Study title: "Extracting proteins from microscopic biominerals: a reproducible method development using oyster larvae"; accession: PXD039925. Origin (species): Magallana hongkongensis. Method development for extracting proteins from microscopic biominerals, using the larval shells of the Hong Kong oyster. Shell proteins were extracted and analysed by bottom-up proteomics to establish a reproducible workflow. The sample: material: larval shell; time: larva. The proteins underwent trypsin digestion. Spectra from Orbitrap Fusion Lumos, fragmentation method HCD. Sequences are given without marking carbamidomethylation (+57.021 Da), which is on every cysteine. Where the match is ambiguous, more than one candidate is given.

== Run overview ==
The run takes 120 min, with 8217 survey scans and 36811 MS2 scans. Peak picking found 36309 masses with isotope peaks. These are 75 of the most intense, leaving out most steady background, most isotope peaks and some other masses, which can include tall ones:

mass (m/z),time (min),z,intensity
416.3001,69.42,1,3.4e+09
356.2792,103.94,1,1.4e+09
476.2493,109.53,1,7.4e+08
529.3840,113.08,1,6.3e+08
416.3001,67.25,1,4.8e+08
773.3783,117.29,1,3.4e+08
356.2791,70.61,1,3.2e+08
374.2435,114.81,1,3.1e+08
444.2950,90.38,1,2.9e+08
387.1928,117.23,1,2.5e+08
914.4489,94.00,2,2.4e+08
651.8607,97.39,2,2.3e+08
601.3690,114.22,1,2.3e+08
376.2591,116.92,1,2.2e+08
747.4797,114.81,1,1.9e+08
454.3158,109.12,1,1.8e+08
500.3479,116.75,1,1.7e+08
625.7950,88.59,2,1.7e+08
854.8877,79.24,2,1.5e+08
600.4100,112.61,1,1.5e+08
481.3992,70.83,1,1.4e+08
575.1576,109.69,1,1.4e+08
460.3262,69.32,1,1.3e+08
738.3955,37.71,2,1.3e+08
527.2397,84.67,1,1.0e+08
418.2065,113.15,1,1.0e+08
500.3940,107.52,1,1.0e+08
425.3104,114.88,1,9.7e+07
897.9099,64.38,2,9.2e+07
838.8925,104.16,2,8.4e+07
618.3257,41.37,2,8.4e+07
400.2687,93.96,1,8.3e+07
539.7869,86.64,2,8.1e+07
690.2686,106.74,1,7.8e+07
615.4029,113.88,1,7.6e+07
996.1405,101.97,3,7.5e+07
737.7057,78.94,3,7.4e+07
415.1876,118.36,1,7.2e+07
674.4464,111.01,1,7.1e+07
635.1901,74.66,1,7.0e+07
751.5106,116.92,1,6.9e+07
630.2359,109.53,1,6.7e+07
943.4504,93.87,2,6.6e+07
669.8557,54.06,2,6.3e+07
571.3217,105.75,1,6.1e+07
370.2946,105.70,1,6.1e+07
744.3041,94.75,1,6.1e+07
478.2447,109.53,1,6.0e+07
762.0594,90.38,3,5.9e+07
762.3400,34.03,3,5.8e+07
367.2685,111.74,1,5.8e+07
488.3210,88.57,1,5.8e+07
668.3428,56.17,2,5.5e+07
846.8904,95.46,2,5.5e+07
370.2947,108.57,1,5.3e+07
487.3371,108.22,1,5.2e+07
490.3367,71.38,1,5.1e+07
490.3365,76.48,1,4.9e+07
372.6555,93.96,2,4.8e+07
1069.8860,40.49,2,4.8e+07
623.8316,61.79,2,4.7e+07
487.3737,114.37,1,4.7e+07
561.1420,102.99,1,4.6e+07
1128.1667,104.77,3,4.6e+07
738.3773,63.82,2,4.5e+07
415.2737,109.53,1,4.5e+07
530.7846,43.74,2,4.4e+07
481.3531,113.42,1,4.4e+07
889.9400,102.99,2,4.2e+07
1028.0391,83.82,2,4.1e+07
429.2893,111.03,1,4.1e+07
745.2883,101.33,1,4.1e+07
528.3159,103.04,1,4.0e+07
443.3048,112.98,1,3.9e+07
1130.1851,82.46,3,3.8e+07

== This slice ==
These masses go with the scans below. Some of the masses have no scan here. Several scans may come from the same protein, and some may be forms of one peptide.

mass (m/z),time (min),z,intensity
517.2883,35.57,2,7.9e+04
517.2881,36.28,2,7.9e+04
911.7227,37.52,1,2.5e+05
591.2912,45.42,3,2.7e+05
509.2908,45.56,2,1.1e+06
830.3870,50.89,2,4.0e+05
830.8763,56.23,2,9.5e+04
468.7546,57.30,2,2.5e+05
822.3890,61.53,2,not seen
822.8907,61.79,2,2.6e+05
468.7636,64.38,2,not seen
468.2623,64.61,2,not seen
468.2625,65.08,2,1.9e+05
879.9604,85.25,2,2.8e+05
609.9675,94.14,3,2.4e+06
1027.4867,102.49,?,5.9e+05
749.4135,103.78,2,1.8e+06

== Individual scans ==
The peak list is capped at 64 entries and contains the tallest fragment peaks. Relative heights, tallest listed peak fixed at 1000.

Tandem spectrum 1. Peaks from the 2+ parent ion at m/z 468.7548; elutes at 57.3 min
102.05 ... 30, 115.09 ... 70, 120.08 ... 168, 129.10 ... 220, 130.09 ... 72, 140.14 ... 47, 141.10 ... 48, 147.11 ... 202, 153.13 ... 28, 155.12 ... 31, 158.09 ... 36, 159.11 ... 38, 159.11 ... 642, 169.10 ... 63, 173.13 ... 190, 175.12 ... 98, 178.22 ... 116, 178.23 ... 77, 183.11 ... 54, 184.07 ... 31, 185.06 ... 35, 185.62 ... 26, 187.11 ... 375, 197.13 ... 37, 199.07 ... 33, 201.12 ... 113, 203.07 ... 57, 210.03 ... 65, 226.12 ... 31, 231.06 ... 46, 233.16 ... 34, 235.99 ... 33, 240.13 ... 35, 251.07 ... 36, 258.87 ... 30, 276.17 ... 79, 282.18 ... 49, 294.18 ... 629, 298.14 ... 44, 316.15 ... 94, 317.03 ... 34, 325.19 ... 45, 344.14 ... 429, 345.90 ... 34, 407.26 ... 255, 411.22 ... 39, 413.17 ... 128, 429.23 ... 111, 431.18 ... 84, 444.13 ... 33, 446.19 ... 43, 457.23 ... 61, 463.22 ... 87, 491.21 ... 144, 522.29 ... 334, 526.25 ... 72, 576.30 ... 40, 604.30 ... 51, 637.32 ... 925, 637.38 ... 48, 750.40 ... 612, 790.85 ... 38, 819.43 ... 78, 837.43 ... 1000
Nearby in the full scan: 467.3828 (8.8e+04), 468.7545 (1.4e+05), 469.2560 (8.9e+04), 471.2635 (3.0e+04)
Peptide candidates:
1) VSLN(+0.98)DIFK, 99%
From: EF-hand domain-containing protein (A0A8W8KXZ6, Magallana gigas)
What each peak is:
102.05 ... 30 ?, 115.09 ... 70 ?, 120.08 ... 168 F immonium, 129.10 ... 220 y1-H2O, 130.09 ... 72 y1-NH3, 140.14 ... 47 ?, 141.10 ... 48 ?, 147.11 ... 202 y1, 153.13 ... 28 ?, 155.12 ... 31 ?, 158.09 ... 36 ?, 159.11 ... 38 ?, 159.11 ... 642 a2, 169.10 ... 63 b2-H2O, 173.13 ... 190 internal SL-CO, 175.12 ... 98 ?, 178.22 ... 116 ?, 178.23 ... 77 ?, 183.11 ... 54 internal SL-H2O, 184.07 ... 31 ?, 185.06 ... 35 ?, 185.62 ... 26 ?, 187.11 ... 375 b2, 197.13 ... 37 ?, 199.07 ... 33 ?, 201.12 ... 113 internal SL, 203.07 ... 57 internal N(+0.98)D-CO, 210.03 ... 65 ?, 226.12 ... 31 ?, 231.06 ... 46 internal N(+0.98)D, 233.16 ... 34 ?, 235.99 ... 33 ?, 240.13 ... 35 ?, 251.07 ... 36 ?, 258.87 ... 30 ?, 276.17 ... 79 y2-H2O, 282.18 ... 49 b3-H2O, 294.18 ... 629 y2, 298.14 ... 44 internal SLN(+0.98)-H2O, 316.15 ... 94 internal SLN(+0.98), 317.03 ... 34 ?, 325.19 ... 45 ?, 344.14 ... 429 internal LN(+0.98)D, 345.90 ... 34 ?, 407.26 ... 255 y3, 411.22 ... 39 ?, 413.17 ... 128 ?, 429.23 ... 111 ?, 431.18 ... 84 internal SLN(+0.98)D, 444.13 ... 33 ?, 446.19 ... 43 ?, 457.23 ... 61 internal LN(+0.98)DI, 463.22 ... 87 ?, 491.21 ... 144 internal N(+0.98)DIF, 522.29 ... 334 y4, 526.25 ... 72 ?, 576.30 ... 40 ?, 604.30 ... 51 ?, 637.32 ... 925 y5, 637.38 ... 48 ?, 750.40 ... 612 y6, 790.85 ... 38 ?, 819.43 ... 78 y7-H2O, 837.43 ... 1000 y7

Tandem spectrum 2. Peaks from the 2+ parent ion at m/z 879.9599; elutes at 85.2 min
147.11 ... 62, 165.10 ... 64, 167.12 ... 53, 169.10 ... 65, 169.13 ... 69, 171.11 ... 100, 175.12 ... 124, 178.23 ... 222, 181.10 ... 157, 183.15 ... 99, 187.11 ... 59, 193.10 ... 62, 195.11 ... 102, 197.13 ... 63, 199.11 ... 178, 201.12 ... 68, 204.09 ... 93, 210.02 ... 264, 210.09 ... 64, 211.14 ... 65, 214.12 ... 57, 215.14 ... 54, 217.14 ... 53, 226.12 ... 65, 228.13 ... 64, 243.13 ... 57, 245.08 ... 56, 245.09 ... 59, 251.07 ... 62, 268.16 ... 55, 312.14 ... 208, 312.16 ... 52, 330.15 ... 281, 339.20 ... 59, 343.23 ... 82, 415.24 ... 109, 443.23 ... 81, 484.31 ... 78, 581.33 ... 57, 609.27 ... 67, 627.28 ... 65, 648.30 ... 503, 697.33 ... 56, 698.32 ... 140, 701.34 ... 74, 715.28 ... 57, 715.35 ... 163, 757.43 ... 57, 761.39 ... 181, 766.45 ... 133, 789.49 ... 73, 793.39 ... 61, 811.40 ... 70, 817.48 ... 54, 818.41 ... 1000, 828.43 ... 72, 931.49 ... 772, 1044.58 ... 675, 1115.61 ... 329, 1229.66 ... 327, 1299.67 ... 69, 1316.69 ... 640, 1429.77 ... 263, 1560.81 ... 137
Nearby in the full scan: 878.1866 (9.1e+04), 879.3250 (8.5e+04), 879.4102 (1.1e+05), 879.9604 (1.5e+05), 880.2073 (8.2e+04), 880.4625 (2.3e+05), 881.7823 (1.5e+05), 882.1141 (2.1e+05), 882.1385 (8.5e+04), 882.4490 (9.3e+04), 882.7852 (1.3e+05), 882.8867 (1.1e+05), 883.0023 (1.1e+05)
Peptide candidates:
1) PTMLSNALLGIGGTGGGSR, 99%
From: EF-hand domain-containing protein (A0A8W8KXZ6, Magallana gigas)
What each peak is:
147.11 ... 62 ?, 165.10 ... 64 ?, 167.12 ... 53 ?, 169.10 ... 65 ?, 169.13 ... 69 ?, 171.11 ... 100 a2, 175.12 ... 124 y1, 178.23 ... 222 ?, 181.10 ... 157 b2-H2O, 183.15 ... 99 ?, 187.11 ... 59 ?, 193.10 ... 62 ?, 195.11 ... 102 ?, 197.13 ... 63 ?, 199.11 ... 178 b2, 201.12 ... 68 internal LS, 204.09 ... 93 ?, 210.02 ... 264 ?, 210.09 ... 64 ?, 211.14 ... 65 ?, 214.12 ... 57 ?, 215.14 ... 54 ?, 217.14 ... 53 ?, 226.12 ... 65 ?, 228.13 ... 64 internal GIG, 243.13 ... 57 ?, 245.08 ... 56 ?, 245.09 ... 59 ?, 251.07 ... 62 ?, 268.16 ... 55 ?, 312.14 ... 208 b3-H2O, 312.16 ... 52 ?, 330.15 ... 281 b3, 339.20 ... 59 ?, 343.23 ... 82 ?, 415.24 ... 109 a4, 443.23 ... 81 b4, 484.31 ... 78 ?, 581.33 ... 57 ?, 609.27 ... 67 ?, 627.28 ... 65 b6-NH3, 648.30 ... 503 y8, 697.33 ... 56 b7-H2O, 698.32 ... 140 b7-NH3, 701.34 ... 74 ?, 715.28 ... 57 ?, 715.35 ... 163 b7, 757.43 ... 57 ?, 761.39 ... 181 y9, 766.45 ... 133 ?, 789.49 ... 73 ?, 793.39 ... 61 ?, 811.40 ... 70 b8-NH3, 817.48 ... 54 ?, 818.41 ... 1000 y10, 828.43 ... 72 b8, 931.49 ... 772 y11, 1044.58 ... 675 y12, 1115.61 ... 329 y13, 1229.66 ... 327 y14, 1299.67 ... 69 y15-NH3, 1316.69 ... 640 y15, 1429.77 ... 263 y16, 1560.81 ... 137 y17

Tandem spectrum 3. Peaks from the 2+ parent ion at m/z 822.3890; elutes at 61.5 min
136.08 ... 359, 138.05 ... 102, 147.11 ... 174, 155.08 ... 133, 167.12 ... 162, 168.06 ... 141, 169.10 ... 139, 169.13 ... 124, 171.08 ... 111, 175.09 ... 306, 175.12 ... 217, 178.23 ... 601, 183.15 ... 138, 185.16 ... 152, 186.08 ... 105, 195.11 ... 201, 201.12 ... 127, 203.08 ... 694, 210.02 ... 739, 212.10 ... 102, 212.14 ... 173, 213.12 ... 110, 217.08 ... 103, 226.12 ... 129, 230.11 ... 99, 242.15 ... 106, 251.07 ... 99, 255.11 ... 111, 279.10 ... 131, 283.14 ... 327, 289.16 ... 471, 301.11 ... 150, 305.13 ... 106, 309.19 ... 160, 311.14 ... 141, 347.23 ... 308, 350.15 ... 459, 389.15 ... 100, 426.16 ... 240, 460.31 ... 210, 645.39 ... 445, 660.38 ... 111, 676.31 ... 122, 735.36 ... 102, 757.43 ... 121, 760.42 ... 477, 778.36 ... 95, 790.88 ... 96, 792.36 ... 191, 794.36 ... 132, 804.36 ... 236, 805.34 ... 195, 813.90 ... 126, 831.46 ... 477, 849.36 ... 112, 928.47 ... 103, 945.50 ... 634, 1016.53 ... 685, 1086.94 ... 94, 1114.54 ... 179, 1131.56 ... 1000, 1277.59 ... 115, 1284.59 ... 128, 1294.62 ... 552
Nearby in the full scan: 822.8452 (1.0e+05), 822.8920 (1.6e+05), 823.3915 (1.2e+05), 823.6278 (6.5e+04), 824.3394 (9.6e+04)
Peptide candidates:
1) MAFYDANADGQISIK, 99%
From: EF-hand domain-containing protein (A0A8W8KXZ6, Magallana gigas)
What each peak is:
136.08 ... 359 Y immonium, 138.05 ... 102 ?, 147.11 ... 174 y1, 155.08 ... 133 ?, 167.12 ... 162 ?, 168.06 ... 141 ?, 169.10 ... 139 ?, 169.13 ... 124 ?, 171.08 ... 111 ?, 175.09 ... 306 a2, 175.12 ... 217 ?, 178.23 ... 601 ?, 183.15 ... 138 ?, 185.16 ... 152 ?, 186.08 ... 105 ?, 195.11 ... 201 ?, 201.12 ... 127 internal IS, 203.08 ... 694 b2, 210.02 ... 739 ?, 212.10 ... 102 ?, 212.14 ... 173 ?, 213.12 ... 110 ?, 217.08 ... 103 ?, 226.12 ... 129 ?, 230.11 ... 99 ?, 242.15 ... 106 internal QI, 251.07 ... 99 ?, 255.11 ... 111 ?, 279.10 ... 131 internal YD, 283.14 ... 327 internal FY-CO, 289.16 ... 471 ?, 301.11 ... 150 internal DAN, 305.13 ... 106 ?, 309.19 ... 160 ?, 311.14 ... 141 internal FY, 347.23 ... 308 y3, 350.15 ... 459 b3, 389.15 ... 100 ?, 426.16 ... 240 internal FYD, 460.31 ... 210 y4, 645.39 ... 445 y6, 660.38 ... 111 ?, 676.31 ... 122 ?, 735.36 ... 102 ?, 757.43 ... 121 ?, 760.42 ... 477 y7, 778.36 ... 95 ?, 790.88 ... 96 ?, 792.36 ... 191 ?, 794.36 ... 132 ?, 804.36 ... 236 ?, 805.34 ... 195 ?, 813.90 ... 126 ?, 831.46 ... 477 y8, 849.36 ... 112 ?, 928.47 ... 103 y9-NH3, 945.50 ... 634 y9, 1016.53 ... 685 y10, 1086.94 ... 94 ?, 1114.54 ... 179 y11-NH3, 1131.56 ... 1000 y11, 1277.59 ... 115 y12-NH3, 1284.59 ... 128 ?, 1294.62 ... 552 y12

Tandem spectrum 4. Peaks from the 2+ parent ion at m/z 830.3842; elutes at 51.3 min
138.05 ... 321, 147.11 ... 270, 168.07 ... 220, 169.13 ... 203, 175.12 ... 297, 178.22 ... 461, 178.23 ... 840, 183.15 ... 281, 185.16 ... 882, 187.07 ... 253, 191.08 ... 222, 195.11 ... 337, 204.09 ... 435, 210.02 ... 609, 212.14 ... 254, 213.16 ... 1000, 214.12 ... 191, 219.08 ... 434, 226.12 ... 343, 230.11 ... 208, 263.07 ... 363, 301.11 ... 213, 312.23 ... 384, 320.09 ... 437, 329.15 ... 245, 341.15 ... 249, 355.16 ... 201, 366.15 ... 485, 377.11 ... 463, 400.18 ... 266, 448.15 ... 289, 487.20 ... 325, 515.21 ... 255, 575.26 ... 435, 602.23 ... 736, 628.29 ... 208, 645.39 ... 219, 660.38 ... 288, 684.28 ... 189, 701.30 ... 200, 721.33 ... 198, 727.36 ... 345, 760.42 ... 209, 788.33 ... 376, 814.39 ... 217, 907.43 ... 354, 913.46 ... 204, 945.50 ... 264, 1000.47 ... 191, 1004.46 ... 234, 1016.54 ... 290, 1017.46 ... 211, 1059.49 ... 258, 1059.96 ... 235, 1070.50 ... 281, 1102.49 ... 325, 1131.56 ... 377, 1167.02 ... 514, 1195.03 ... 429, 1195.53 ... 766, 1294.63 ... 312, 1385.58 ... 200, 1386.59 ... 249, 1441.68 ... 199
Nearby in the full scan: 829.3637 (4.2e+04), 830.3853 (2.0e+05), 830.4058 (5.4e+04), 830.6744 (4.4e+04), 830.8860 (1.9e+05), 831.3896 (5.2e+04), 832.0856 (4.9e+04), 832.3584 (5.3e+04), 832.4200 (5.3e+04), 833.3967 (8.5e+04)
Compared with scan 3, this peptide measures about 15.99 Da heavier. Shared peaks include scan 3's y1, y6, y7, y9, y10, y11 and y12. Moved by the same mass: scan 3's b2 to 219.08, b3 to 366.15.
Peptide candidates:
1) M(+15.99)AFYDANADGQISIK, 99%
From: EF-hand domain-containing protein (A0A8W8KXZ6, Magallana gigas)
What each peak is:
138.05 ... 321 ?, 147.11 ... 270 y1, 168.07 ... 220 ?, 169.13 ... 203 ?, 175.12 ... 297 ?, 178.22 ... 461 ?, 178.23 ... 840 ?, 183.15 ... 281 ?, 185.16 ... 882 ?, 187.07 ... 253 ?, 191.08 ... 222 a2, 195.11 ... 337 ?, 204.09 ... 435 ?, 210.02 ... 609 ?, 212.14 ... 254 ?, 213.16 ... 1000 ?, 214.12 ... 191 ?, 219.08 ... 434 b2, 226.12 ... 343 ?, 230.11 ... 208 ?, 263.07 ... 363 ?, 301.11 ... 213 ?, 312.23 ... 384 ?, 320.09 ... 437 ?, 329.15 ... 245 ?, 341.15 ... 249 ?, 355.16 ... 201 ?, 366.15 ... 485 b3, 377.11 ... 463 ?, 400.18 ... 266 ?, 448.15 ... 289 ?, 487.20 ... 325 ?, 515.21 ... 255 ?, 575.26 ... 435 ?, 602.23 ... 736 ?, 628.29 ... 208 ?, 645.39 ... 219 y6, 660.38 ... 288 ?, 684.28 ... 189 ?, 701.30 ... 200 ?, 721.33 ... 198 ?, 727.36 ... 345 ?, 760.42 ... 209 y7, 788.33 ... 376 ?, 814.39 ... 217 ?, 907.43 ... 354 ?, 913.46 ... 204 ?, 945.50 ... 264 y9, 1000.47 ... 191 ?, 1004.46 ... 234 ?, 1016.54 ... 290 y10, 1017.46 ... 211 ?, 1059.49 ... 258 ?, 1059.96 ... 235 ?, 1070.50 ... 281 ?, 1102.49 ... 325 ?, 1131.56 ... 377 y11, 1167.02 ... 514 ?, 1195.03 ... 429 ?, 1195.53 ... 766 ?, 1294.63 ... 312 y12, 1385.58 ... 200 ?, 1386.59 ... 249 ?, 1441.68 ... 199 ?

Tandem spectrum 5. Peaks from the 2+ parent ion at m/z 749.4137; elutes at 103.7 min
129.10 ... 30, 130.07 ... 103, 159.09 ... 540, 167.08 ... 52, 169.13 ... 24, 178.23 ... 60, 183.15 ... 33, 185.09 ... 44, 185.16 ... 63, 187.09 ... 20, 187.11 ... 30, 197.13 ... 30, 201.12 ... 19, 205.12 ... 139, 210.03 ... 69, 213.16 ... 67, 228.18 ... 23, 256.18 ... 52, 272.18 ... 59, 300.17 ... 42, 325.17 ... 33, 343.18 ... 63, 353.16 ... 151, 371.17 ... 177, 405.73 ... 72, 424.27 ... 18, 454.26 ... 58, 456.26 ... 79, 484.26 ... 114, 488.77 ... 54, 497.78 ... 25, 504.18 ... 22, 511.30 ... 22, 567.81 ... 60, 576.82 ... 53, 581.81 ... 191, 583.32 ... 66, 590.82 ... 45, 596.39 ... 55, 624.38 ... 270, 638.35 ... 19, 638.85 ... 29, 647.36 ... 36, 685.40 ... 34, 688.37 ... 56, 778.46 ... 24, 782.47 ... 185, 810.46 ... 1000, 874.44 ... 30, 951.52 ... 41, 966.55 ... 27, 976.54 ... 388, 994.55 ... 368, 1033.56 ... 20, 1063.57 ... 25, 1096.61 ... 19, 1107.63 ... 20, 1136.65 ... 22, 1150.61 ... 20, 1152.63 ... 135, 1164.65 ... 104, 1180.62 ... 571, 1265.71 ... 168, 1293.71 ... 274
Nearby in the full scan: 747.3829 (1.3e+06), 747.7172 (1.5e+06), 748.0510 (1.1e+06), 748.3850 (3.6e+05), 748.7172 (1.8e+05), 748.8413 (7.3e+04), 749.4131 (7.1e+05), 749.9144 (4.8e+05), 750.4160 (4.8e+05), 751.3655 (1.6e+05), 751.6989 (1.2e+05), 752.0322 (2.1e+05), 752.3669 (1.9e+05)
Peptide candidates:
1) RVPASLWPSWIVS, 99%
From: EF-hand domain-containing protein (A0A8W8KXZ6, Magallana gigas)
What each peak is:
129.10 ... 30 ?, 130.07 ... 103 ?, 159.09 ... 540 W immonium, 167.08 ... 52 internal PS-H2O, 169.13 ... 24 internal VP-CO, 178.23 ... 60 ?, 183.15 ... 33 ?, 185.09 ... 44 internal PS, 185.16 ... 63 internal IV-CO, 187.09 ... 20 ?, 187.11 ... 30 y2-H2O, 197.13 ... 30 internal VP, 201.12 ... 19 internal SL, 205.12 ... 139 y2, 210.03 ... 69 ?, 213.16 ... 67 internal IV, 228.18 ... 23 a2, 256.18 ... 52 b2, 272.18 ... 59 internal LW-CO, 300.17 ... 42 internal LW, 325.17 ... 33 ?, 343.18 ... 63 ?, 353.16 ... 151 internal WPS-H2O, 371.17 ... 177 internal WPS, 405.73 ... 72 b7²⁺, 424.27 ... 18 b4, 454.26 ... 58 b8²⁺, 456.26 ... 79 ?, 484.26 ... 114 internal SLWP, 488.77 ... 54 b9-H2O²⁺, 497.78 ... 25 b9²⁺, 504.18 ... 22 ?, 511.30 ... 22 b5, 567.81 ... 60 ?, 576.82 ... 53 ?, 581.81 ... 191 b10-H2O²⁺, 583.32 ... 66 internal PSWIV, 590.82 ... 45 b10²⁺, 596.39 ... 55 a6, 624.38 ... 270 b6, 638.35 ... 19 b11-H2O²⁺, 638.85 ... 29 b11-H2O²⁺ M+1, 647.36 ... 36 b11²⁺, 685.40 ... 34 ?, 688.37 ... 56 y6, 778.46 ... 24 ?, 782.47 ... 185 a7, 810.46 ... 1000 b7, 874.44 ... 30 y7, 951.52 ... 41 ?, 966.55 ... 27 a9, 976.54 ... 388 b9-H2O, 994.55 ... 368 b9, 1033.56 ... 20 ?, 1063.57 ... 25 ?, 1096.61 ... 19 ?, 1107.63 ... 20 ?, 1136.65 ... 22 ?, 1150.61 ... 20 ?, 1152.63 ... 135 a10, 1164.65 ... 104 ?, 1180.62 ... 571 b10, 1265.71 ... 168 a11, 1293.71 ... 274 b11

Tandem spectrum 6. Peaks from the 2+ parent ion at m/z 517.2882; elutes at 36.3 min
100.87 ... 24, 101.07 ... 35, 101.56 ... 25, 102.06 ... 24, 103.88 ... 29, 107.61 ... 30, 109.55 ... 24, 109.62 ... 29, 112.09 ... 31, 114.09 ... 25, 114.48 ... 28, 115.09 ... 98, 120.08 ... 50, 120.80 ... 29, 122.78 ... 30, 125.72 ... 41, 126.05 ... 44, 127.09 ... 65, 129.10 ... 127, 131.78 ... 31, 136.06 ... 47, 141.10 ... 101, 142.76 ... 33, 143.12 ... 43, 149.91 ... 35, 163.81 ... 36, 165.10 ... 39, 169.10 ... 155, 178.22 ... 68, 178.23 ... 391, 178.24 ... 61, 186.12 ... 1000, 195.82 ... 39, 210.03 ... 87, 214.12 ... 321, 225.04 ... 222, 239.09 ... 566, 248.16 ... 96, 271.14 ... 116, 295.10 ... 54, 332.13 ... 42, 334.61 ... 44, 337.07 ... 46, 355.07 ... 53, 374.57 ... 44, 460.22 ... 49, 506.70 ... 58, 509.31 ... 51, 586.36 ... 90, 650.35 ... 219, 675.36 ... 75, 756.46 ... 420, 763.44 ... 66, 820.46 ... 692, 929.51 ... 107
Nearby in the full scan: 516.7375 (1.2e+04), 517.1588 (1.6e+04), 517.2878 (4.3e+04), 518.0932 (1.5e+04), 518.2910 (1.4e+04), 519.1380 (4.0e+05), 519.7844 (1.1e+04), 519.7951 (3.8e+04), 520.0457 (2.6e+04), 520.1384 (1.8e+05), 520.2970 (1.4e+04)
Peptide candidates:
1) NVGIAM(+15.99)ALTK, 90%
From: EF-hand domain-containing protein (A0A8W8KXZ6, Magallana gigas)
What each peak is:
100.87 ... 24 ?, 101.07 ... 35 ?, 101.56 ... 25 ?, 102.06 ... 24 ?, 103.88 ... 29 ?, 107.61 ... 30 ?, 109.55 ... 24 ?, 109.62 ... 29 ?, 112.09 ... 31 ?, 114.09 ... 25 ?, 114.48 ... 28 ?, 115.09 ... 98 ?, 120.08 ... 50 ?, 120.80 ... 29 ?, 122.78 ... 30 ?, 125.72 ... 41 ?, 126.05 ... 44 ?, 127.09 ... 65 ?, 129.10 ... 127 y1-H2O, 131.78 ... 31 ?, 136.06 ... 47 ?, 141.10 ... 101 ?, 142.76 ... 33 ?, 143.12 ... 43 ?, 149.91 ... 35 ?, 163.81 ... 36 ?, 165.10 ... 39 ?, 169.10 ... 155 ?, 178.22 ... 68 ?, 178.23 ... 391 ?, 178.24 ... 61 ?, 186.12 ... 1000 a2, 195.82 ... 39 ?, 210.03 ... 87 ?, 214.12 ... 321 b2, 225.04 ... 222 ?, 239.09 ... 566 ?, 248.16 ... 96 y2, 271.14 ... 116 b3, 295.10 ... 54 ?, 332.13 ... 42 ?, 334.61 ... 44 ?, 337.07 ... 46 ?, 355.07 ... 53 ?, 374.57 ... 44 ?, 460.22 ... 49 ?, 506.70 ... 58 ?, 509.31 ... 51 ?, 586.36 ... 90 y6-CH4SO, 650.35 ... 219 y6, 675.36 ... 75 ?, 756.46 ... 420 y8-CH4SO, 763.44 ... 66 y7, 820.46 ... 692 y8, 929.51 ... 107 ?

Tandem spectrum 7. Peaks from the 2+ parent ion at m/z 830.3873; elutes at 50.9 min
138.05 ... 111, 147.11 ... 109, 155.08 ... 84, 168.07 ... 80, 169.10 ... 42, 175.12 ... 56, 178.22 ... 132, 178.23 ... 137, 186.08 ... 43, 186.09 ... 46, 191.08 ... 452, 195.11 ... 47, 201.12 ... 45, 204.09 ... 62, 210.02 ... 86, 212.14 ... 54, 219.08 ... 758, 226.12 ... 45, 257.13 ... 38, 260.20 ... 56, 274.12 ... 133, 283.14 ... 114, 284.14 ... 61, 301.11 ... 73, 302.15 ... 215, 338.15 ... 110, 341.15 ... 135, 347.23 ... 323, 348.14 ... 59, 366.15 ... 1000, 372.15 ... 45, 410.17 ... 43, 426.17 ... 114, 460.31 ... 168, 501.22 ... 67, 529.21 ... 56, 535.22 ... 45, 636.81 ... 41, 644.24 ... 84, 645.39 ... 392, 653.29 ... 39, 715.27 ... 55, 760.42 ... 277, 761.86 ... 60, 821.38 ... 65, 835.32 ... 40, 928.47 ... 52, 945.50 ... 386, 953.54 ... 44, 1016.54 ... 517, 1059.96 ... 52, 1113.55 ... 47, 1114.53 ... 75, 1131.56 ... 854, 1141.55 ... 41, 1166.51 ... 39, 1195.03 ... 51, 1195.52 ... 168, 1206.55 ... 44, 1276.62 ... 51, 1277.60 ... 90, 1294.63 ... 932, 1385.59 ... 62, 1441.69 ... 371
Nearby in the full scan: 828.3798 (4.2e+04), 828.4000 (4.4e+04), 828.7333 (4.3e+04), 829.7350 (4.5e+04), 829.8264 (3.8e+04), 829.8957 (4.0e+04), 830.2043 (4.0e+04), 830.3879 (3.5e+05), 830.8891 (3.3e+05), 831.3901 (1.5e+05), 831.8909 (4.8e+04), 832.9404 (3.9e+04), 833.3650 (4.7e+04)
Same precursor as scan 4 and at about the same time. Recurring here: that scan's b3, y1, y6, y7, y9, y10, y11 and y12.
Peptide candidates:
1) M(+15.99)AFYDANADGQISIK, 99%
From: EF-hand domain-containing protein (A0A8W8KXZ6, Magallana gigas)
What each peak is:
138.05 ... 111 ?, 147.11 ... 109 y1, 155.08 ... 84 b2-CH4SO, 168.07 ... 80 ?, 169.10 ... 42 ?, 175.12 ... 56 ?, 178.22 ... 132 ?, 178.23 ... 137 ?, 186.08 ... 43 ?, 186.09 ... 46 internal AN, 191.08 ... 452 a2, 195.11 ... 47 ?, 201.12 ... 45 internal IS, 204.09 ... 62 ?, 210.02 ... 86 ?, 212.14 ... 54 ?, 219.08 ... 758 b2, 226.12 ... 45 ?, 257.13 ... 38 internal ANA, 260.20 ... 56 y2, 274.12 ... 133 ?, 283.14 ... 114 ?, 284.14 ... 61 ?, 301.11 ... 73 internal DAN, 302.15 ... 215 b3-CH4SO, 338.15 ... 110 a3, 341.15 ... 135 ?, 347.23 ... 323 y3, 348.14 ... 59 b3-H2O, 366.15 ... 1000 b3, 372.15 ... 45 internal DANA, 410.17 ... 43 ?, 426.17 ... 114 internal FYD, 460.31 ... 168 y4, 501.22 ... 67 a4, 529.21 ... 56 b4, 535.22 ... 45 ?, 636.81 ... 41 ?, 644.24 ... 84 b5, 645.39 ... 392 y6, 653.29 ... 39 ?, 715.27 ... 55 b6, 760.42 ... 277 y7, 761.86 ... 60 ?, 821.38 ... 65 p-H2O²⁺, 835.32 ... 40 ?, 928.47 ... 52 y9-NH3, 945.50 ... 386 y9, 953.54 ... 44 ?, 1016.54 ... 517 y10, 1059.96 ... 52 ?, 1113.55 ... 47 y11-H2O, 1114.53 ... 75 y11-NH3, 1131.56 ... 854 y11, 1141.55 ... 41 ?, 1166.51 ... 39 ?, 1195.03 ... 51 ?, 1195.52 ... 168 ?, 1206.55 ... 44 ?, 1276.62 ... 51 y12-H2O, 1277.60 ... 90 y12-NH3, 1294.63 ... 932 y12, 1385.59 ... 62 ?, 1441.69 ... 371 y13

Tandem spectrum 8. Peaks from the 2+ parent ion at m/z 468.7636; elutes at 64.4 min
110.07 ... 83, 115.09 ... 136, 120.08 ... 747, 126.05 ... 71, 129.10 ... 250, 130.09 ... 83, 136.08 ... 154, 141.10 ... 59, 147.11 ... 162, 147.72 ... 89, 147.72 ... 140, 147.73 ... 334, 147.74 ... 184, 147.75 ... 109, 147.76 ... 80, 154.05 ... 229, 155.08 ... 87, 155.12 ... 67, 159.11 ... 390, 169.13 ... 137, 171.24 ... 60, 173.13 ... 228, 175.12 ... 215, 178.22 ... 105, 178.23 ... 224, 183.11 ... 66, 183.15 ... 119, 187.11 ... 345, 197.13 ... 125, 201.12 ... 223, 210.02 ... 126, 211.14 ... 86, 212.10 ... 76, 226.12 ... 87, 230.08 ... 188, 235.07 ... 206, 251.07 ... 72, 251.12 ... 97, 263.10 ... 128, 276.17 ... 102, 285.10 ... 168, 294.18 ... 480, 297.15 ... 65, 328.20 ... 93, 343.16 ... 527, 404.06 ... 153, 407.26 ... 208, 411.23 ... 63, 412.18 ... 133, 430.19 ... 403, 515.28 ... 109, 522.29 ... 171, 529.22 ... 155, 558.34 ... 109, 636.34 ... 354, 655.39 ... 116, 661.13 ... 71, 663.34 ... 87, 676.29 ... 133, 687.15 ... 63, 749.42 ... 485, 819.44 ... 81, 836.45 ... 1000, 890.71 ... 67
Peptide candidates:
1) VSLNDIFK selected as M+1, 99%
From: EF-hand domain-containing protein (A0A8W8KXZ6, Magallana gigas)
What each peak is:
110.07 ... 83 ?, 115.09 ... 136 ?, 120.08 ... 747 F immonium, 126.05 ... 71 ?, 129.10 ... 250 y1-H2O, 130.09 ... 83 y1-NH3, 136.08 ... 154 ?, 141.10 ... 59 ?, 147.11 ... 162 y1, 147.72 ... 89 ?, 147.72 ... 140 ?, 147.73 ... 334 ?, 147.74 ... 184 ?, 147.75 ... 109 ?, 147.76 ... 80 ?, 154.05 ... 229 ?, 155.08 ... 87 ?, 155.12 ... 67 ?, 159.11 ... 390 a2, 169.13 ... 137 ?, 171.24 ... 60 ?, 173.13 ... 228 ?, 175.12 ... 215 ?, 178.22 ... 105 ?, 178.23 ... 224 ?, 183.11 ... 66 ?, 183.15 ... 119 ?, 187.11 ... 345 b2, 197.13 ... 125 ?, 201.12 ... 223 ?, 210.02 ... 126 ?, 211.14 ... 86 ?, 212.10 ... 76 ?, 226.12 ... 87 ?, 230.08 ... 188 ?, 235.07 ... 206 ?, 251.07 ... 72 ?, 251.12 ... 97 ?, 263.10 ... 128 ?, 276.17 ... 102 y2-H2O, 285.10 ... 168 ?, 294.18 ... 480 y2, 297.15 ... 65 ?, 328.20 ... 93 ?, 343.16 ... 527 internal LND, 404.06 ... 153 ?, 407.26 ... 208 y3, 411.23 ... 63 ?, 412.18 ... 133 ?, 430.19 ... 403 internal SLND, 515.28 ... 109 ?, 522.29 ... 171 y4, 529.22 ... 155 ?, 558.34 ... 109 ?, 636.34 ... 354 y5, 655.39 ... 116 ?, 661.13 ... 71 ?, 663.34 ... 87 ?, 676.29 ... 133 ?, 687.15 ... 63 ?, 749.42 ... 485 y6, 819.44 ... 81 ?, 836.45 ... 1000 y7, 890.71 ... 67 ?

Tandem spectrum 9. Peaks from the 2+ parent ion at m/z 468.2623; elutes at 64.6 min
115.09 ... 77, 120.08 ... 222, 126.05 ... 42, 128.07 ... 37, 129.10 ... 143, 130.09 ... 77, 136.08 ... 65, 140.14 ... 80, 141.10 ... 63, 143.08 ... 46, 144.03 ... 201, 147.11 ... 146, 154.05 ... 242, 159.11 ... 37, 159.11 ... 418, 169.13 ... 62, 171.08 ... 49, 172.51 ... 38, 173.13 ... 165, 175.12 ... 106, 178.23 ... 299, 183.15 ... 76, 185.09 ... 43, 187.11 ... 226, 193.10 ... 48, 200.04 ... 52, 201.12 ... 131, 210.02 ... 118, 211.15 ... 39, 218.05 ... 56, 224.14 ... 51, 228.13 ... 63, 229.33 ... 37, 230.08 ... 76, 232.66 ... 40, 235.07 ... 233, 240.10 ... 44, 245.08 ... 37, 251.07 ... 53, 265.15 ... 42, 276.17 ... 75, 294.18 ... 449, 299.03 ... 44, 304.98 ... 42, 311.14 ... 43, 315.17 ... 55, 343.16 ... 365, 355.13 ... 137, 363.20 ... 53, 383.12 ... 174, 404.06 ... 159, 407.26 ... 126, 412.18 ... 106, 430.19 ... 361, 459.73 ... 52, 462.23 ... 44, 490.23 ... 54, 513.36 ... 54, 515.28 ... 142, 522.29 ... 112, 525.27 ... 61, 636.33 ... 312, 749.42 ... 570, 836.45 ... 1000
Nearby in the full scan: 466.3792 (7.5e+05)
Compared with scan 1, this peptide measures about 0.99 Da lighter. The peaks in common include scan 1's b2, y1, y2, y3 and y4. Moved by the same mass: that scan's y5 to 636.33, y6 to 749.42, y7 to 836.45.
Peptide candidates:
1) VSLNDIFK, 99%
From: EF-hand domain-containing protein (A0A8W8KXZ6, Magallana gigas)
What each peak is:
115.09 ... 77 ?, 120.08 ... 222 F immonium, 126.05 ... 42 ?, 128.07 ... 37 ?, 129.10 ... 143 y1-H2O, 130.09 ... 77 y1-NH3, 136.08 ... 65 ?, 140.14 ... 80 ?, 141.10 ... 63 ?, 143.08 ... 46 ?, 144.03 ... 201 ?, 147.11 ... 146 y1, 154.05 ... 242 ?, 159.11 ... 37 ?, 159.11 ... 418 a2, 169.13 ... 62 ?, 171.08 ... 49 ?, 172.51 ... 38 ?, 173.13 ... 165 internal SL-CO, 175.12 ... 106 ?, 178.23 ... 299 ?, 183.15 ... 76 ?, 185.09 ... 43 ?, 187.11 ... 226 b2, 193.10 ... 48 ?, 200.04 ... 52 ?, 201.12 ... 131 internal SL, 210.02 ... 118 ?, 211.15 ... 39 ?, 218.05 ... 56 ?, 224.14 ... 51 ?, 228.13 ... 63 internal LN, 229.33 ... 37 ?, 230.08 ... 76 internal ND, 232.66 ... 40 ?, 235.07 ... 233 ?, 240.10 ... 44 ?, 245.08 ... 37 ?, 251.07 ... 53 ?, 265.15 ... 42 ?, 276.17 ... 75 y2-H2O, 294.18 ... 449 y2, 299.03 ... 44 ?, 304.98 ... 42 ?, 311.14 ... 43 ?, 315.17 ... 55 internal SLN, 343.16 ... 365 internal LND, 355.13 ... 137 ?, 363.20 ... 53 ?, 383.12 ... 174 ?, 404.06 ... 159 ?, 407.26 ... 126 y3, 412.18 ... 106 ?, 430.19 ... 361 internal SLND, 459.73 ... 52 ?, 462.23 ... 44 ?, 490.23 ... 54 internal NDIF, 513.36 ... 54 ?, 515.28 ... 142 ?, 522.29 ... 112 y4, 525.27 ... 61 ?, 636.33 ... 312 y5, 749.42 ... 570 y6, 836.45 ... 1000 y7

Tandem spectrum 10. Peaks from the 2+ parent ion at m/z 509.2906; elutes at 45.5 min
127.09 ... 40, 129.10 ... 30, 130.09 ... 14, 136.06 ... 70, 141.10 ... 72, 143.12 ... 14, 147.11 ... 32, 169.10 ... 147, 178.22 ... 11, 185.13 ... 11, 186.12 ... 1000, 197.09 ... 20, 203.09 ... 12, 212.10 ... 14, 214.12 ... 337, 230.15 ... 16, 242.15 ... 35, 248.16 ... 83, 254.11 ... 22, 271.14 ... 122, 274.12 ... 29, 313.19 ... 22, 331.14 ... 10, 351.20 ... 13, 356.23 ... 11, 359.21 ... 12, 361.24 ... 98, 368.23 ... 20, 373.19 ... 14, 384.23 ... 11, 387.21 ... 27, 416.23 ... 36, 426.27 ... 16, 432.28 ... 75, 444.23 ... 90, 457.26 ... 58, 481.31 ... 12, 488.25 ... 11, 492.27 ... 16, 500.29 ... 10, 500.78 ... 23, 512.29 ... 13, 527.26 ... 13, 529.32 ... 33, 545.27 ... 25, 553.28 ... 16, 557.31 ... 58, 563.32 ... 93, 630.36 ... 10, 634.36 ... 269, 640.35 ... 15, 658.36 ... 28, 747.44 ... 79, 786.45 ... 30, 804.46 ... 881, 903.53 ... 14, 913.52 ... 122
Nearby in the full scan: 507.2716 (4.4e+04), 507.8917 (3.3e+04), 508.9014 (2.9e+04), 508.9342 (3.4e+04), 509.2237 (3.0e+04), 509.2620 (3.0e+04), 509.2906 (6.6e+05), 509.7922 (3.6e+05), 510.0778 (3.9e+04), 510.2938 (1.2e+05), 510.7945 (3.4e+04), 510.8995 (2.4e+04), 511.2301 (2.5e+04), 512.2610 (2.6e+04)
Against scan 6, this peptide measures about 16.00 Da lighter. The peaks in common include scan 6's b2, b3 and y2. Moved by the same mass: that scan's y6 to 634.36, y7 to 747.44, y8 to 804.46.
Peptide candidates:
1) NVGIAMALTK, 99%
From: EF-hand domain-containing protein (A0A8W8KXZ6, Magallana gigas)
What each peak is:
127.09 ... 40 ?, 129.10 ... 30 y1-H2O, 130.09 ... 14 y1-NH3, 136.06 ... 70 ?, 141.10 ... 72 ?, 143.12 ... 14 ?, 147.11 ... 32 y1, 169.10 ... 147 ?, 178.22 ... 11 ?, 185.13 ... 11 internal IA, 186.12 ... 1000 a2, 197.09 ... 20 b2-NH3, 203.09 ... 12 internal AM, 212.10 ... 14 ?, 214.12 ... 337 b2, 230.15 ... 16 y2-H2O, 242.15 ... 35 internal GIA, 248.16 ... 83 y2, 254.11 ... 22 b3-NH3, 271.14 ... 122 b3, 274.12 ... 29 internal AMA, 313.19 ... 22 ?, 331.14 ... 10 ?, 351.20 ... 13 ?, 356.23 ... 11 a4, 359.21 ... 12 ?, 361.24 ... 98 y3, 368.23 ... 20 ?, 373.19 ... 14 internal GIAM, 384.23 ... 11 b4, 387.21 ... 27 internal IAMA, 416.23 ... 36 ?, 426.27 ... 16 ?, 432.28 ... 75 y4, 444.23 ... 90 ?, 457.26 ... 58 ?, 481.31 ... 12 ?, 488.25 ... 11 ?, 492.27 ... 16 ?, 500.29 ... 10 p-H2O²⁺, 500.78 ... 23 p-NH3²⁺, 512.29 ... 13 ?, 527.26 ... 13 ?, 529.32 ... 33 ?, 545.27 ... 25 ?, 553.28 ... 16 ?, 557.31 ... 58 ?, 563.32 ... 93 y5, 630.36 ... 10 ?, 634.36 ... 269 y6, 640.35 ... 15 ?, 658.36 ... 28 ?, 747.44 ... 79 y7, 786.45 ... 30 y8-H2O, 804.46 ... 881 y8, 903.53 ... 14 y9, 913.52 ... 122 ?

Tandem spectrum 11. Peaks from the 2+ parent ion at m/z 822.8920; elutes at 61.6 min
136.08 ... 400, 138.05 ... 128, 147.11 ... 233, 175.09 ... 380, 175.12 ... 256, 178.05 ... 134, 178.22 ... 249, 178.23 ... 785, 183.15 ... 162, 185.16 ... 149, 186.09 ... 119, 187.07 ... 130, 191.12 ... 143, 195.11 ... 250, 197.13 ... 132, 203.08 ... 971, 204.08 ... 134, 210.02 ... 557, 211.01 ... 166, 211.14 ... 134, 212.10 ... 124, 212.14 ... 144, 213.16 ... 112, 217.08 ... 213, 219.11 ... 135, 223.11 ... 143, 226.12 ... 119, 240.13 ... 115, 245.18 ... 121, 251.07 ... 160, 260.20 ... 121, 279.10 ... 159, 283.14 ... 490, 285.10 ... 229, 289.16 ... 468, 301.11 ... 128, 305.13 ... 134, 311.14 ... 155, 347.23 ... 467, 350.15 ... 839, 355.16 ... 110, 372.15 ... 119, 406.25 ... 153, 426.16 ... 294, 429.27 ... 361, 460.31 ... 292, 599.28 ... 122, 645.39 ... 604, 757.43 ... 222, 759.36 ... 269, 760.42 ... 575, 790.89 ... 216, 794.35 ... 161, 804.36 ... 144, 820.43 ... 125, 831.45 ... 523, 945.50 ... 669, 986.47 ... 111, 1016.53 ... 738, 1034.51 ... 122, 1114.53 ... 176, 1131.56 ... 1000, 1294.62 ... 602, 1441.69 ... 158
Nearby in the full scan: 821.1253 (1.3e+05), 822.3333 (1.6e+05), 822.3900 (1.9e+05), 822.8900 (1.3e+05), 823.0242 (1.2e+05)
Peptide candidates:
1) MAFYDANADGQISIK selected as M+1, 99%
From: EF-hand domain-containing protein (A0A8W8KXZ6, Magallana gigas)
What each peak is:
136.08 ... 400 Y immonium, 138.05 ... 128 ?, 147.11 ... 233 y1, 175.09 ... 380 a2, 175.12 ... 256 ?, 178.05 ... 134 ?, 178.22 ... 249 ?, 178.23 ... 785 ?, 183.15 ... 162 ?, 185.16 ... 149 ?, 186.09 ... 119 internal AN, 187.07 ... 130 internal DA, 191.12 ... 143 internal AF-CO, 195.11 ... 250 ?, 197.13 ... 132 ?, 203.08 ... 971 b2, 204.08 ... 134 ?, 210.02 ... 557 ?, 211.01 ... 166 ?, 211.14 ... 134 ?, 212.10 ... 124 ?, 212.14 ... 144 ?, 213.16 ... 112 ?, 217.08 ... 213 ?, 219.11 ... 135 internal AF, 223.11 ... 143 ?, 226.12 ... 119 ?, 240.13 ... 115 ?, 245.18 ... 121 ?, 251.07 ... 160 ?, 260.20 ... 121 y2, 279.10 ... 159 internal YD, 283.14 ... 490 internal FY-CO, 285.10 ... 229 ?, 289.16 ... 468 ?, 301.11 ... 128 internal DAN, 305.13 ... 134 ?, 311.14 ... 155 internal FY, 347.23 ... 467 y3, 350.15 ... 839 b3, 355.16 ... 110 ?, 372.15 ... 119 internal DANA, 406.25 ... 153 ?, 426.16 ... 294 internal FYD, 429.27 ... 361 ?, 460.31 ... 292 y4, 599.28 ... 122 ?, 645.39 ... 604 y6, 757.43 ... 222 ?, 759.36 ... 269 ?, 760.42 ... 575 y7, 790.89 ... 216 ?, 794.35 ... 161 ?, 804.36 ... 144 ?, 820.43 ... 125 ?, 831.45 ... 523 y8, 945.50 ... 669 y9, 986.47 ... 111 ?, 1016.53 ... 738 y10, 1034.51 ... 122 ?, 1114.53 ... 176 y11-NH3, 1131.56 ... 1000 y11, 1294.62 ... 602 y12, 1441.69 ... 158 y13

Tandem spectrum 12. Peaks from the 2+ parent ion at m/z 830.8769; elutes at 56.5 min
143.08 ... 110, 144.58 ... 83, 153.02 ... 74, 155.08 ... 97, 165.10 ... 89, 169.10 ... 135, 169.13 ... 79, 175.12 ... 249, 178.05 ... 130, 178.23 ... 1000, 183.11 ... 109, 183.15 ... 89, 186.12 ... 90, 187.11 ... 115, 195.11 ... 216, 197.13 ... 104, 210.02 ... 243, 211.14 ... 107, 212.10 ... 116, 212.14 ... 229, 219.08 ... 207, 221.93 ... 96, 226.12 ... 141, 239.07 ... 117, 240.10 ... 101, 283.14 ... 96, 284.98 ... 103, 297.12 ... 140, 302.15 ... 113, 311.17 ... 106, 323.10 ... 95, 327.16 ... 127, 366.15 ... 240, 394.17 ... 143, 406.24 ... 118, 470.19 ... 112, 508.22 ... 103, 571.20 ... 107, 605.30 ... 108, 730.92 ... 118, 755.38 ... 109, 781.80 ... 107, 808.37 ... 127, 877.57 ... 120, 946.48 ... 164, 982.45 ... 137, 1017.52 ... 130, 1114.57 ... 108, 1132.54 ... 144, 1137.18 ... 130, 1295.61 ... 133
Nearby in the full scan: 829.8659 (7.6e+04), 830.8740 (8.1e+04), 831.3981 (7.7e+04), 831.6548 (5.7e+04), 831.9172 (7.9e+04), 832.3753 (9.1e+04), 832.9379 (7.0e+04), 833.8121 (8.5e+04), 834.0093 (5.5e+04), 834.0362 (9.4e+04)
Peptide candidates:
1) M(+15.99)AFYDAN(+0.98)ADGQISIK, 40%
2) M(+15.99)AFYDANADGQ(+0.98)ISIK, 30%
From: EF-hand domain-containing protein (A0A8W8KXZ6, Magallana gigas), if the peptide is right
What each peak is (first sequence):
143.08 ... 110 ?, 144.58 ... 83 ?, 153.02 ... 74 ?, 155.08 ... 97 b2-CH4SO, 165.10 ... 89 ?, 169.10 ... 135 ?, 169.13 ... 79 ?, 175.12 ... 249 ?, 178.05 ... 130 ?, 178.23 ... 1000 ?, 183.11 ... 109 ?, 183.15 ... 89 ?, 186.12 ... 90 ?, 187.11 ... 115 ?, 195.11 ... 216 ?, 197.13 ... 104 ?, 210.02 ... 243 ?, 211.14 ... 107 ?, 212.10 ... 116 ?, 212.14 ... 229 ?, 219.08 ... 207 b2, 221.93 ... 96 ?, 226.12 ... 141 ?, 239.07 ... 117 ?, 240.10 ... 101 ?, 283.14 ... 96 ?, 284.98 ... 103 ?, 297.12 ... 140 ?, 302.15 ... 113 b3-CH4SO, 311.17 ... 106 ?, 323.10 ... 95 ?, 327.16 ... 127 ?, 366.15 ... 240 b3, 394.17 ... 143 ?, 406.24 ... 118 ?, 470.19 ... 112 ?, 508.22 ... 103 ?, 571.20 ... 107 ?, 605.30 ... 108 ?, 730.92 ... 118 ?, 755.38 ... 109 ?, 781.80 ... 107 ?, 808.37 ... 127 ?, 877.57 ... 120 ?, 946.48 ... 164 y9, 982.45 ... 137 ?, 1017.52 ... 130 y10, 1114.57 ... 108 ?, 1132.54 ... 144 y11, 1137.18 ... 130 ?, 1295.61 ... 133 y12

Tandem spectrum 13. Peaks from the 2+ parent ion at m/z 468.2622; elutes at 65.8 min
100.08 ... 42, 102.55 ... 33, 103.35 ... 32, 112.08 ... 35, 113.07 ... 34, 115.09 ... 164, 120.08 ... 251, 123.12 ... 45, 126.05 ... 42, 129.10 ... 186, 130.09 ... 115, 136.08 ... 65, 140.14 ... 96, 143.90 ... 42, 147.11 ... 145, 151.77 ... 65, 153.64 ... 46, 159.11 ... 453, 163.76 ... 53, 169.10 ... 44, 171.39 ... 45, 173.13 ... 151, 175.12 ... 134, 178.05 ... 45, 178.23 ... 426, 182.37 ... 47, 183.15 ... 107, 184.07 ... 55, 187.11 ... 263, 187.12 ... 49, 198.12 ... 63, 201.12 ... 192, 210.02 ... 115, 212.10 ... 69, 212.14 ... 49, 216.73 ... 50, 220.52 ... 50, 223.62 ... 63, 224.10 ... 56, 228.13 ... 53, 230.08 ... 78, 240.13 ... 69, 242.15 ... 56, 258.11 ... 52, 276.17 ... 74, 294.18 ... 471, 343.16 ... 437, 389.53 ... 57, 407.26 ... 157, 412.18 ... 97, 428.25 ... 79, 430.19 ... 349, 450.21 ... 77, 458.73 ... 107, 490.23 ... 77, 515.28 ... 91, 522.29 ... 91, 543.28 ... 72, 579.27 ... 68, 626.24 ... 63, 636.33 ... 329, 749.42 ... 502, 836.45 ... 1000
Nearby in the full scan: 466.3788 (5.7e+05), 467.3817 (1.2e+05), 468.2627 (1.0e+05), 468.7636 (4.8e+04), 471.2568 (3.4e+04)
Same precursor as scan 9. The peaks in common include that scan's b2, y1, y2, y3, y4, y5, y6 and y7.
Peptide candidates:
1) VSLNDIFK, 99%
From: EF-hand domain-containing protein (A0A8W8KXZ6, Magallana gigas)
What each peak is:
100.08 ... 42 ?, 102.55 ... 33 ?, 103.35 ... 32 ?, 112.08 ... 35 ?, 113.07 ... 34 ?, 115.09 ... 164 ?, 120.08 ... 251 F immonium, 123.12 ... 45 ?, 126.05 ... 42 ?, 129.10 ... 186 y1-H2O, 130.09 ... 115 y1-NH3, 136.08 ... 65 ?, 140.14 ... 96 ?, 143.90 ... 42 ?, 147.11 ... 145 y1, 151.77 ... 65 ?, 153.64 ... 46 ?, 159.11 ... 453 a2, 163.76 ... 53 ?, 169.10 ... 44 b2-H2O, 171.39 ... 45 ?, 173.13 ... 151 internal SL-CO, 175.12 ... 134 ?, 178.05 ... 45 ?, 178.23 ... 426 ?, 182.37 ... 47 ?, 183.15 ... 107 ?, 184.07 ... 55 ?, 187.11 ... 263 b2, 187.12 ... 49 ?, 198.12 ... 63 ?, 201.12 ... 192 internal SL, 210.02 ... 115 ?, 212.10 ... 69 ?, 212.14 ... 49 ?, 216.73 ... 50 ?, 220.52 ... 50 ?, 223.62 ... 63 ?, 224.10 ... 56 ?, 228.13 ... 53 internal LN, 230.08 ... 78 internal ND, 240.13 ... 69 ?, 242.15 ... 56 ?, 258.11 ... 52 ?, 276.17 ... 74 y2-H2O, 294.18 ... 471 y2, 343.16 ... 437 internal LND, 389.53 ... 57 ?, 407.26 ... 157 y3, 412.18 ... 97 ?, 428.25 ... 79 ?, 430.19 ... 349 internal SLND, 450.21 ... 77 ?, 458.73 ... 107 ?, 490.23 ... 77 internal NDIF, 515.28 ... 91 ?, 522.29 ... 91 y4, 543.28 ... 72 ?, 579.27 ... 68 ?, 626.24 ... 63 ?, 636.33 ... 329 y5, 749.42 ... 502 y6, 836.45 ... 1000 y7

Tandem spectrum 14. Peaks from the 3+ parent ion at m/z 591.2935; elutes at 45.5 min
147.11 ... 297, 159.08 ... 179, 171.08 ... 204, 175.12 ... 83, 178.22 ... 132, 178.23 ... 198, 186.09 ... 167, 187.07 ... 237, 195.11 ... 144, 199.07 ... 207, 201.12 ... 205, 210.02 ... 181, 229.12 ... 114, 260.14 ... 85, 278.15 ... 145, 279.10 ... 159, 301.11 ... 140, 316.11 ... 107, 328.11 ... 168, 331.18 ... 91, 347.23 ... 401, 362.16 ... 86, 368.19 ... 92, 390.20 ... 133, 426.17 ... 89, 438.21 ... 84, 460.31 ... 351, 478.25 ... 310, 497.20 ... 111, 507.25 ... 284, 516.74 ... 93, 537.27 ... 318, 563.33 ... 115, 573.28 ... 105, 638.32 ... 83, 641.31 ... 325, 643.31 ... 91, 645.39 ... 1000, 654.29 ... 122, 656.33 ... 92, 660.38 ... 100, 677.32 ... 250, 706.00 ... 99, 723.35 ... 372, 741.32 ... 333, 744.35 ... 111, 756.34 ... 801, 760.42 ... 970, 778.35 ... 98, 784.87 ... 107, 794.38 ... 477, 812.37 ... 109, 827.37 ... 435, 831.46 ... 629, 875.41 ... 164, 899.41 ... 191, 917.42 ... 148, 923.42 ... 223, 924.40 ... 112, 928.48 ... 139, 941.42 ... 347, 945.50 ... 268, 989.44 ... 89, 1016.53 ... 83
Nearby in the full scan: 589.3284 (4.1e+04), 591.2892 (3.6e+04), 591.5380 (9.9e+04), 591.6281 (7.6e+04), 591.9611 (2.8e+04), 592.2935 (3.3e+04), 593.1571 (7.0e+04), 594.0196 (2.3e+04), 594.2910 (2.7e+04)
Compared with scan 3, the neutral mass is about 128.10 Da heavier. Recurring here: that scan's y1, y3, y4, y6, y7, y8, y9 and y10. Moved by the same mass: scan 3's b2 to 331.18 (b3 here), b3 to 478.25 (b4 here).
Peptide candidates:
1) KMAFYDANADGQISIK, 99%
From: EF-hand domain-containing protein (A0A8W8KXZ6, Magallana gigas)
What each peak is:
147.11 ... 297 y1, 159.08 ... 179 internal DA-CO, 171.08 ... 204 ?, 175.12 ... 83 ?, 178.22 ... 132 ?, 178.23 ... 198 ?, 186.09 ... 167 internal AN, 187.07 ... 237 internal DA, 195.11 ... 144 ?, 199.07 ... 207 ?, 201.12 ... 205 internal IS, 210.02 ... 181 ?, 229.12 ... 114 ?, 260.14 ... 85 b2, 278.15 ... 145 ?, 279.10 ... 159 internal YD, 301.11 ... 140 internal DAN, 316.11 ... 107 ?, 328.11 ... 168 ?, 331.18 ... 91 b3, 347.23 ... 401 y3, 362.16 ... 86 ?, 368.19 ... 92 ?, 390.20 ... 133 ?, 426.17 ... 89 internal FYD, 438.21 ... 84 ?, 460.31 ... 351 y4, 478.25 ... 310 b4, 497.20 ... 111 internal AFYD, 507.25 ... 284 ?, 516.74 ... 93 ?, 537.27 ... 318 ?, 563.33 ... 115 ?, 573.28 ... 105 ?, 638.32 ... 83 ?, 641.31 ... 325 b5, 643.31 ... 91 ?, 645.39 ... 1000 y6, 654.29 ... 122 ?, 656.33 ... 92 ?, 660.38 ... 100 ?, 677.32 ... 250 ?, 706.00 ... 99 ?, 723.35 ... 372 ?, 741.32 ... 333 ?, 744.35 ... 111 ?, 756.34 ... 801 b6, 760.42 ... 970 y7, 778.35 ... 98 ?, 784.87 ... 107 ?, 794.38 ... 477 ?, 812.37 ... 109 ?, 827.37 ... 435 b7, 831.46 ... 629 y8, 875.41 ... 164 ?, 899.41 ... 191 ?, 917.42 ... 148 ?, 923.42 ... 223 ?, 924.40 ... 112 ?, 928.48 ... 139 y9-NH3, 941.42 ... 347 b8, 945.50 ... 268 y9, 989.44 ... 89 ?, 1016.53 ... 83 y10

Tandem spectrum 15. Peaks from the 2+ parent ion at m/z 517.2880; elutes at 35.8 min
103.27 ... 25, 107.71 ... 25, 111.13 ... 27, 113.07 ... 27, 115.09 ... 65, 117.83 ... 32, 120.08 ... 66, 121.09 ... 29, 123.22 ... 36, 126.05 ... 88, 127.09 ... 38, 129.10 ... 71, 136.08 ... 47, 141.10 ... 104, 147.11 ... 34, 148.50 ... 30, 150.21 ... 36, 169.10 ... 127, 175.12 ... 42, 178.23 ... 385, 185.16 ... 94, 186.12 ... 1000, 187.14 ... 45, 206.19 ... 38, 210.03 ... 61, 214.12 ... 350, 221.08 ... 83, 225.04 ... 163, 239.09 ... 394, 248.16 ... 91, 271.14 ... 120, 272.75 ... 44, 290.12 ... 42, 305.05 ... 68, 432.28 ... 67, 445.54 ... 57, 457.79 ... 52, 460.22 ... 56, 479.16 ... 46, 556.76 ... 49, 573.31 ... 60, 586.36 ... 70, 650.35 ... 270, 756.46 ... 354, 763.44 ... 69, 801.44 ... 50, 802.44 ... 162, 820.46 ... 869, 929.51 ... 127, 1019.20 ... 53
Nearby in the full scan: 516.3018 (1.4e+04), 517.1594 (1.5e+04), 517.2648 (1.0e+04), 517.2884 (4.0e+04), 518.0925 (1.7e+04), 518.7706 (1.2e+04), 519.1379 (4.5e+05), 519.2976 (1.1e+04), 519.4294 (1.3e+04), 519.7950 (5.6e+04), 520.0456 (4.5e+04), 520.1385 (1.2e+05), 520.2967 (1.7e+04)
The same precursor as scan 6 and at about the same time. Recurring here: that scan's b2, b3, y2, y6, y7 and y8.
Peptide candidates:
1) NVGIAM(+15.99)ALTK, 99%
From: EF-hand domain-containing protein (A0A8W8KXZ6, Magallana gigas)
What each peak is:
103.27 ... 25 ?, 107.71 ... 25 ?, 111.13 ... 27 ?, 113.07 ... 27 ?, 115.09 ... 65 ?, 117.83 ... 32 ?, 120.08 ... 66 ?, 121.09 ... 29 ?, 123.22 ... 36 ?, 126.05 ... 88 ?, 127.09 ... 38 ?, 129.10 ... 71 y1-H2O, 136.08 ... 47 ?, 141.10 ... 104 ?, 147.11 ... 34 y1, 148.50 ... 30 ?, 150.21 ... 36 ?, 169.10 ... 127 ?, 175.12 ... 42 ?, 178.23 ... 385 ?, 185.16 ... 94 ?, 186.12 ... 1000 a2, 187.14 ... 45 ?, 206.19 ... 38 ?, 210.03 ... 61 ?, 214.12 ... 350 b2, 221.08 ... 83 ?, 225.04 ... 163 ?, 239.09 ... 394 ?, 248.16 ... 91 y2, 271.14 ... 120 b3, 272.75 ... 44 ?, 290.12 ... 42 internal AM(+15.99)A, 305.05 ... 68 ?, 432.28 ... 67 y4, 445.54 ... 57 ?, 457.79 ... 52 ?, 460.22 ... 56 ?, 479.16 ... 46 ?, 556.76 ... 49 ?, 573.31 ... 60 ?, 586.36 ... 70 y6-CH4SO, 650.35 ... 270 y6, 756.46 ... 354 y8-CH4SO, 763.44 ... 69 y7, 801.44 ... 50 ?, 802.44 ... 162 ?, 820.46 ... 869 y8, 929.51 ... 127 ?, 1019.20 ... 53 ?

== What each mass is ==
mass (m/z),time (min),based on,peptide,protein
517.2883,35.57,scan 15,NVGIAM(+15.99)ALTK,EF-hand domain-containing protein (A0A8W8KXZ6)
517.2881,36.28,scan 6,NVGIAM(+15.99)ALTK,EF-hand domain-containing protein (A0A8W8KXZ6)
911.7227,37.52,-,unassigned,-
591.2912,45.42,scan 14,KMAFYDANADGQISIK,EF-hand domain-containing protein (A0A8W8KXZ6)
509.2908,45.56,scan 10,NVGIAMALTK,EF-hand domain-containing protein (A0A8W8KXZ6)
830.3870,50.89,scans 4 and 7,M(+15.99)AFYDANADGQISIK,EF-hand domain-containing protein (A0A8W8KXZ6)
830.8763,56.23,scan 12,M(+15.99)AFYDAN(+0.98)ADGQISIK (only a guess),"EF-hand domain-containing protein (A0A8W8KXZ6), if the peptide is right"
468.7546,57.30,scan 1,VSLN(+0.98)DIFK,EF-hand domain-containing protein (A0A8W8KXZ6)
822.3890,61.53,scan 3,MAFYDANADGQISIK,EF-hand domain-containing protein (A0A8W8KXZ6)
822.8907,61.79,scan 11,MAFYDANADGQISIK selected as M+1,EF-hand domain-containing protein (A0A8W8KXZ6)
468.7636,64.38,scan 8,VSLNDIFK selected as M+1,EF-hand domain-containing protein (A0A8W8KXZ6)
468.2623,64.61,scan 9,VSLNDIFK,EF-hand domain-containing protein (A0A8W8KXZ6)
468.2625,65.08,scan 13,VSLNDIFK,EF-hand domain-containing protein (A0A8W8KXZ6)
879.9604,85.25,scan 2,PTMLSNALLGIGGTGGGSR,EF-hand domain-containing protein (A0A8W8KXZ6)
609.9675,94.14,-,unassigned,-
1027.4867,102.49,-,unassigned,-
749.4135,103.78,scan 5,RVPASLWPSWIVS,EF-hand domain-containing protein (A0A8W8KXZ6)

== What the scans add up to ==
- Scans 1, 2, 3, 4, 5, 6, 7, 8, 9, 10, 11, 13, 14 and 15: 6 peptides of EF-hand domain-containing protein (A0A8W8KXZ6, Magallana gigas). These scans cover residues 23-30, 94-109, 390-399, 447-465 and 488-500 of its 500 residues. Scan 12 may belong here too.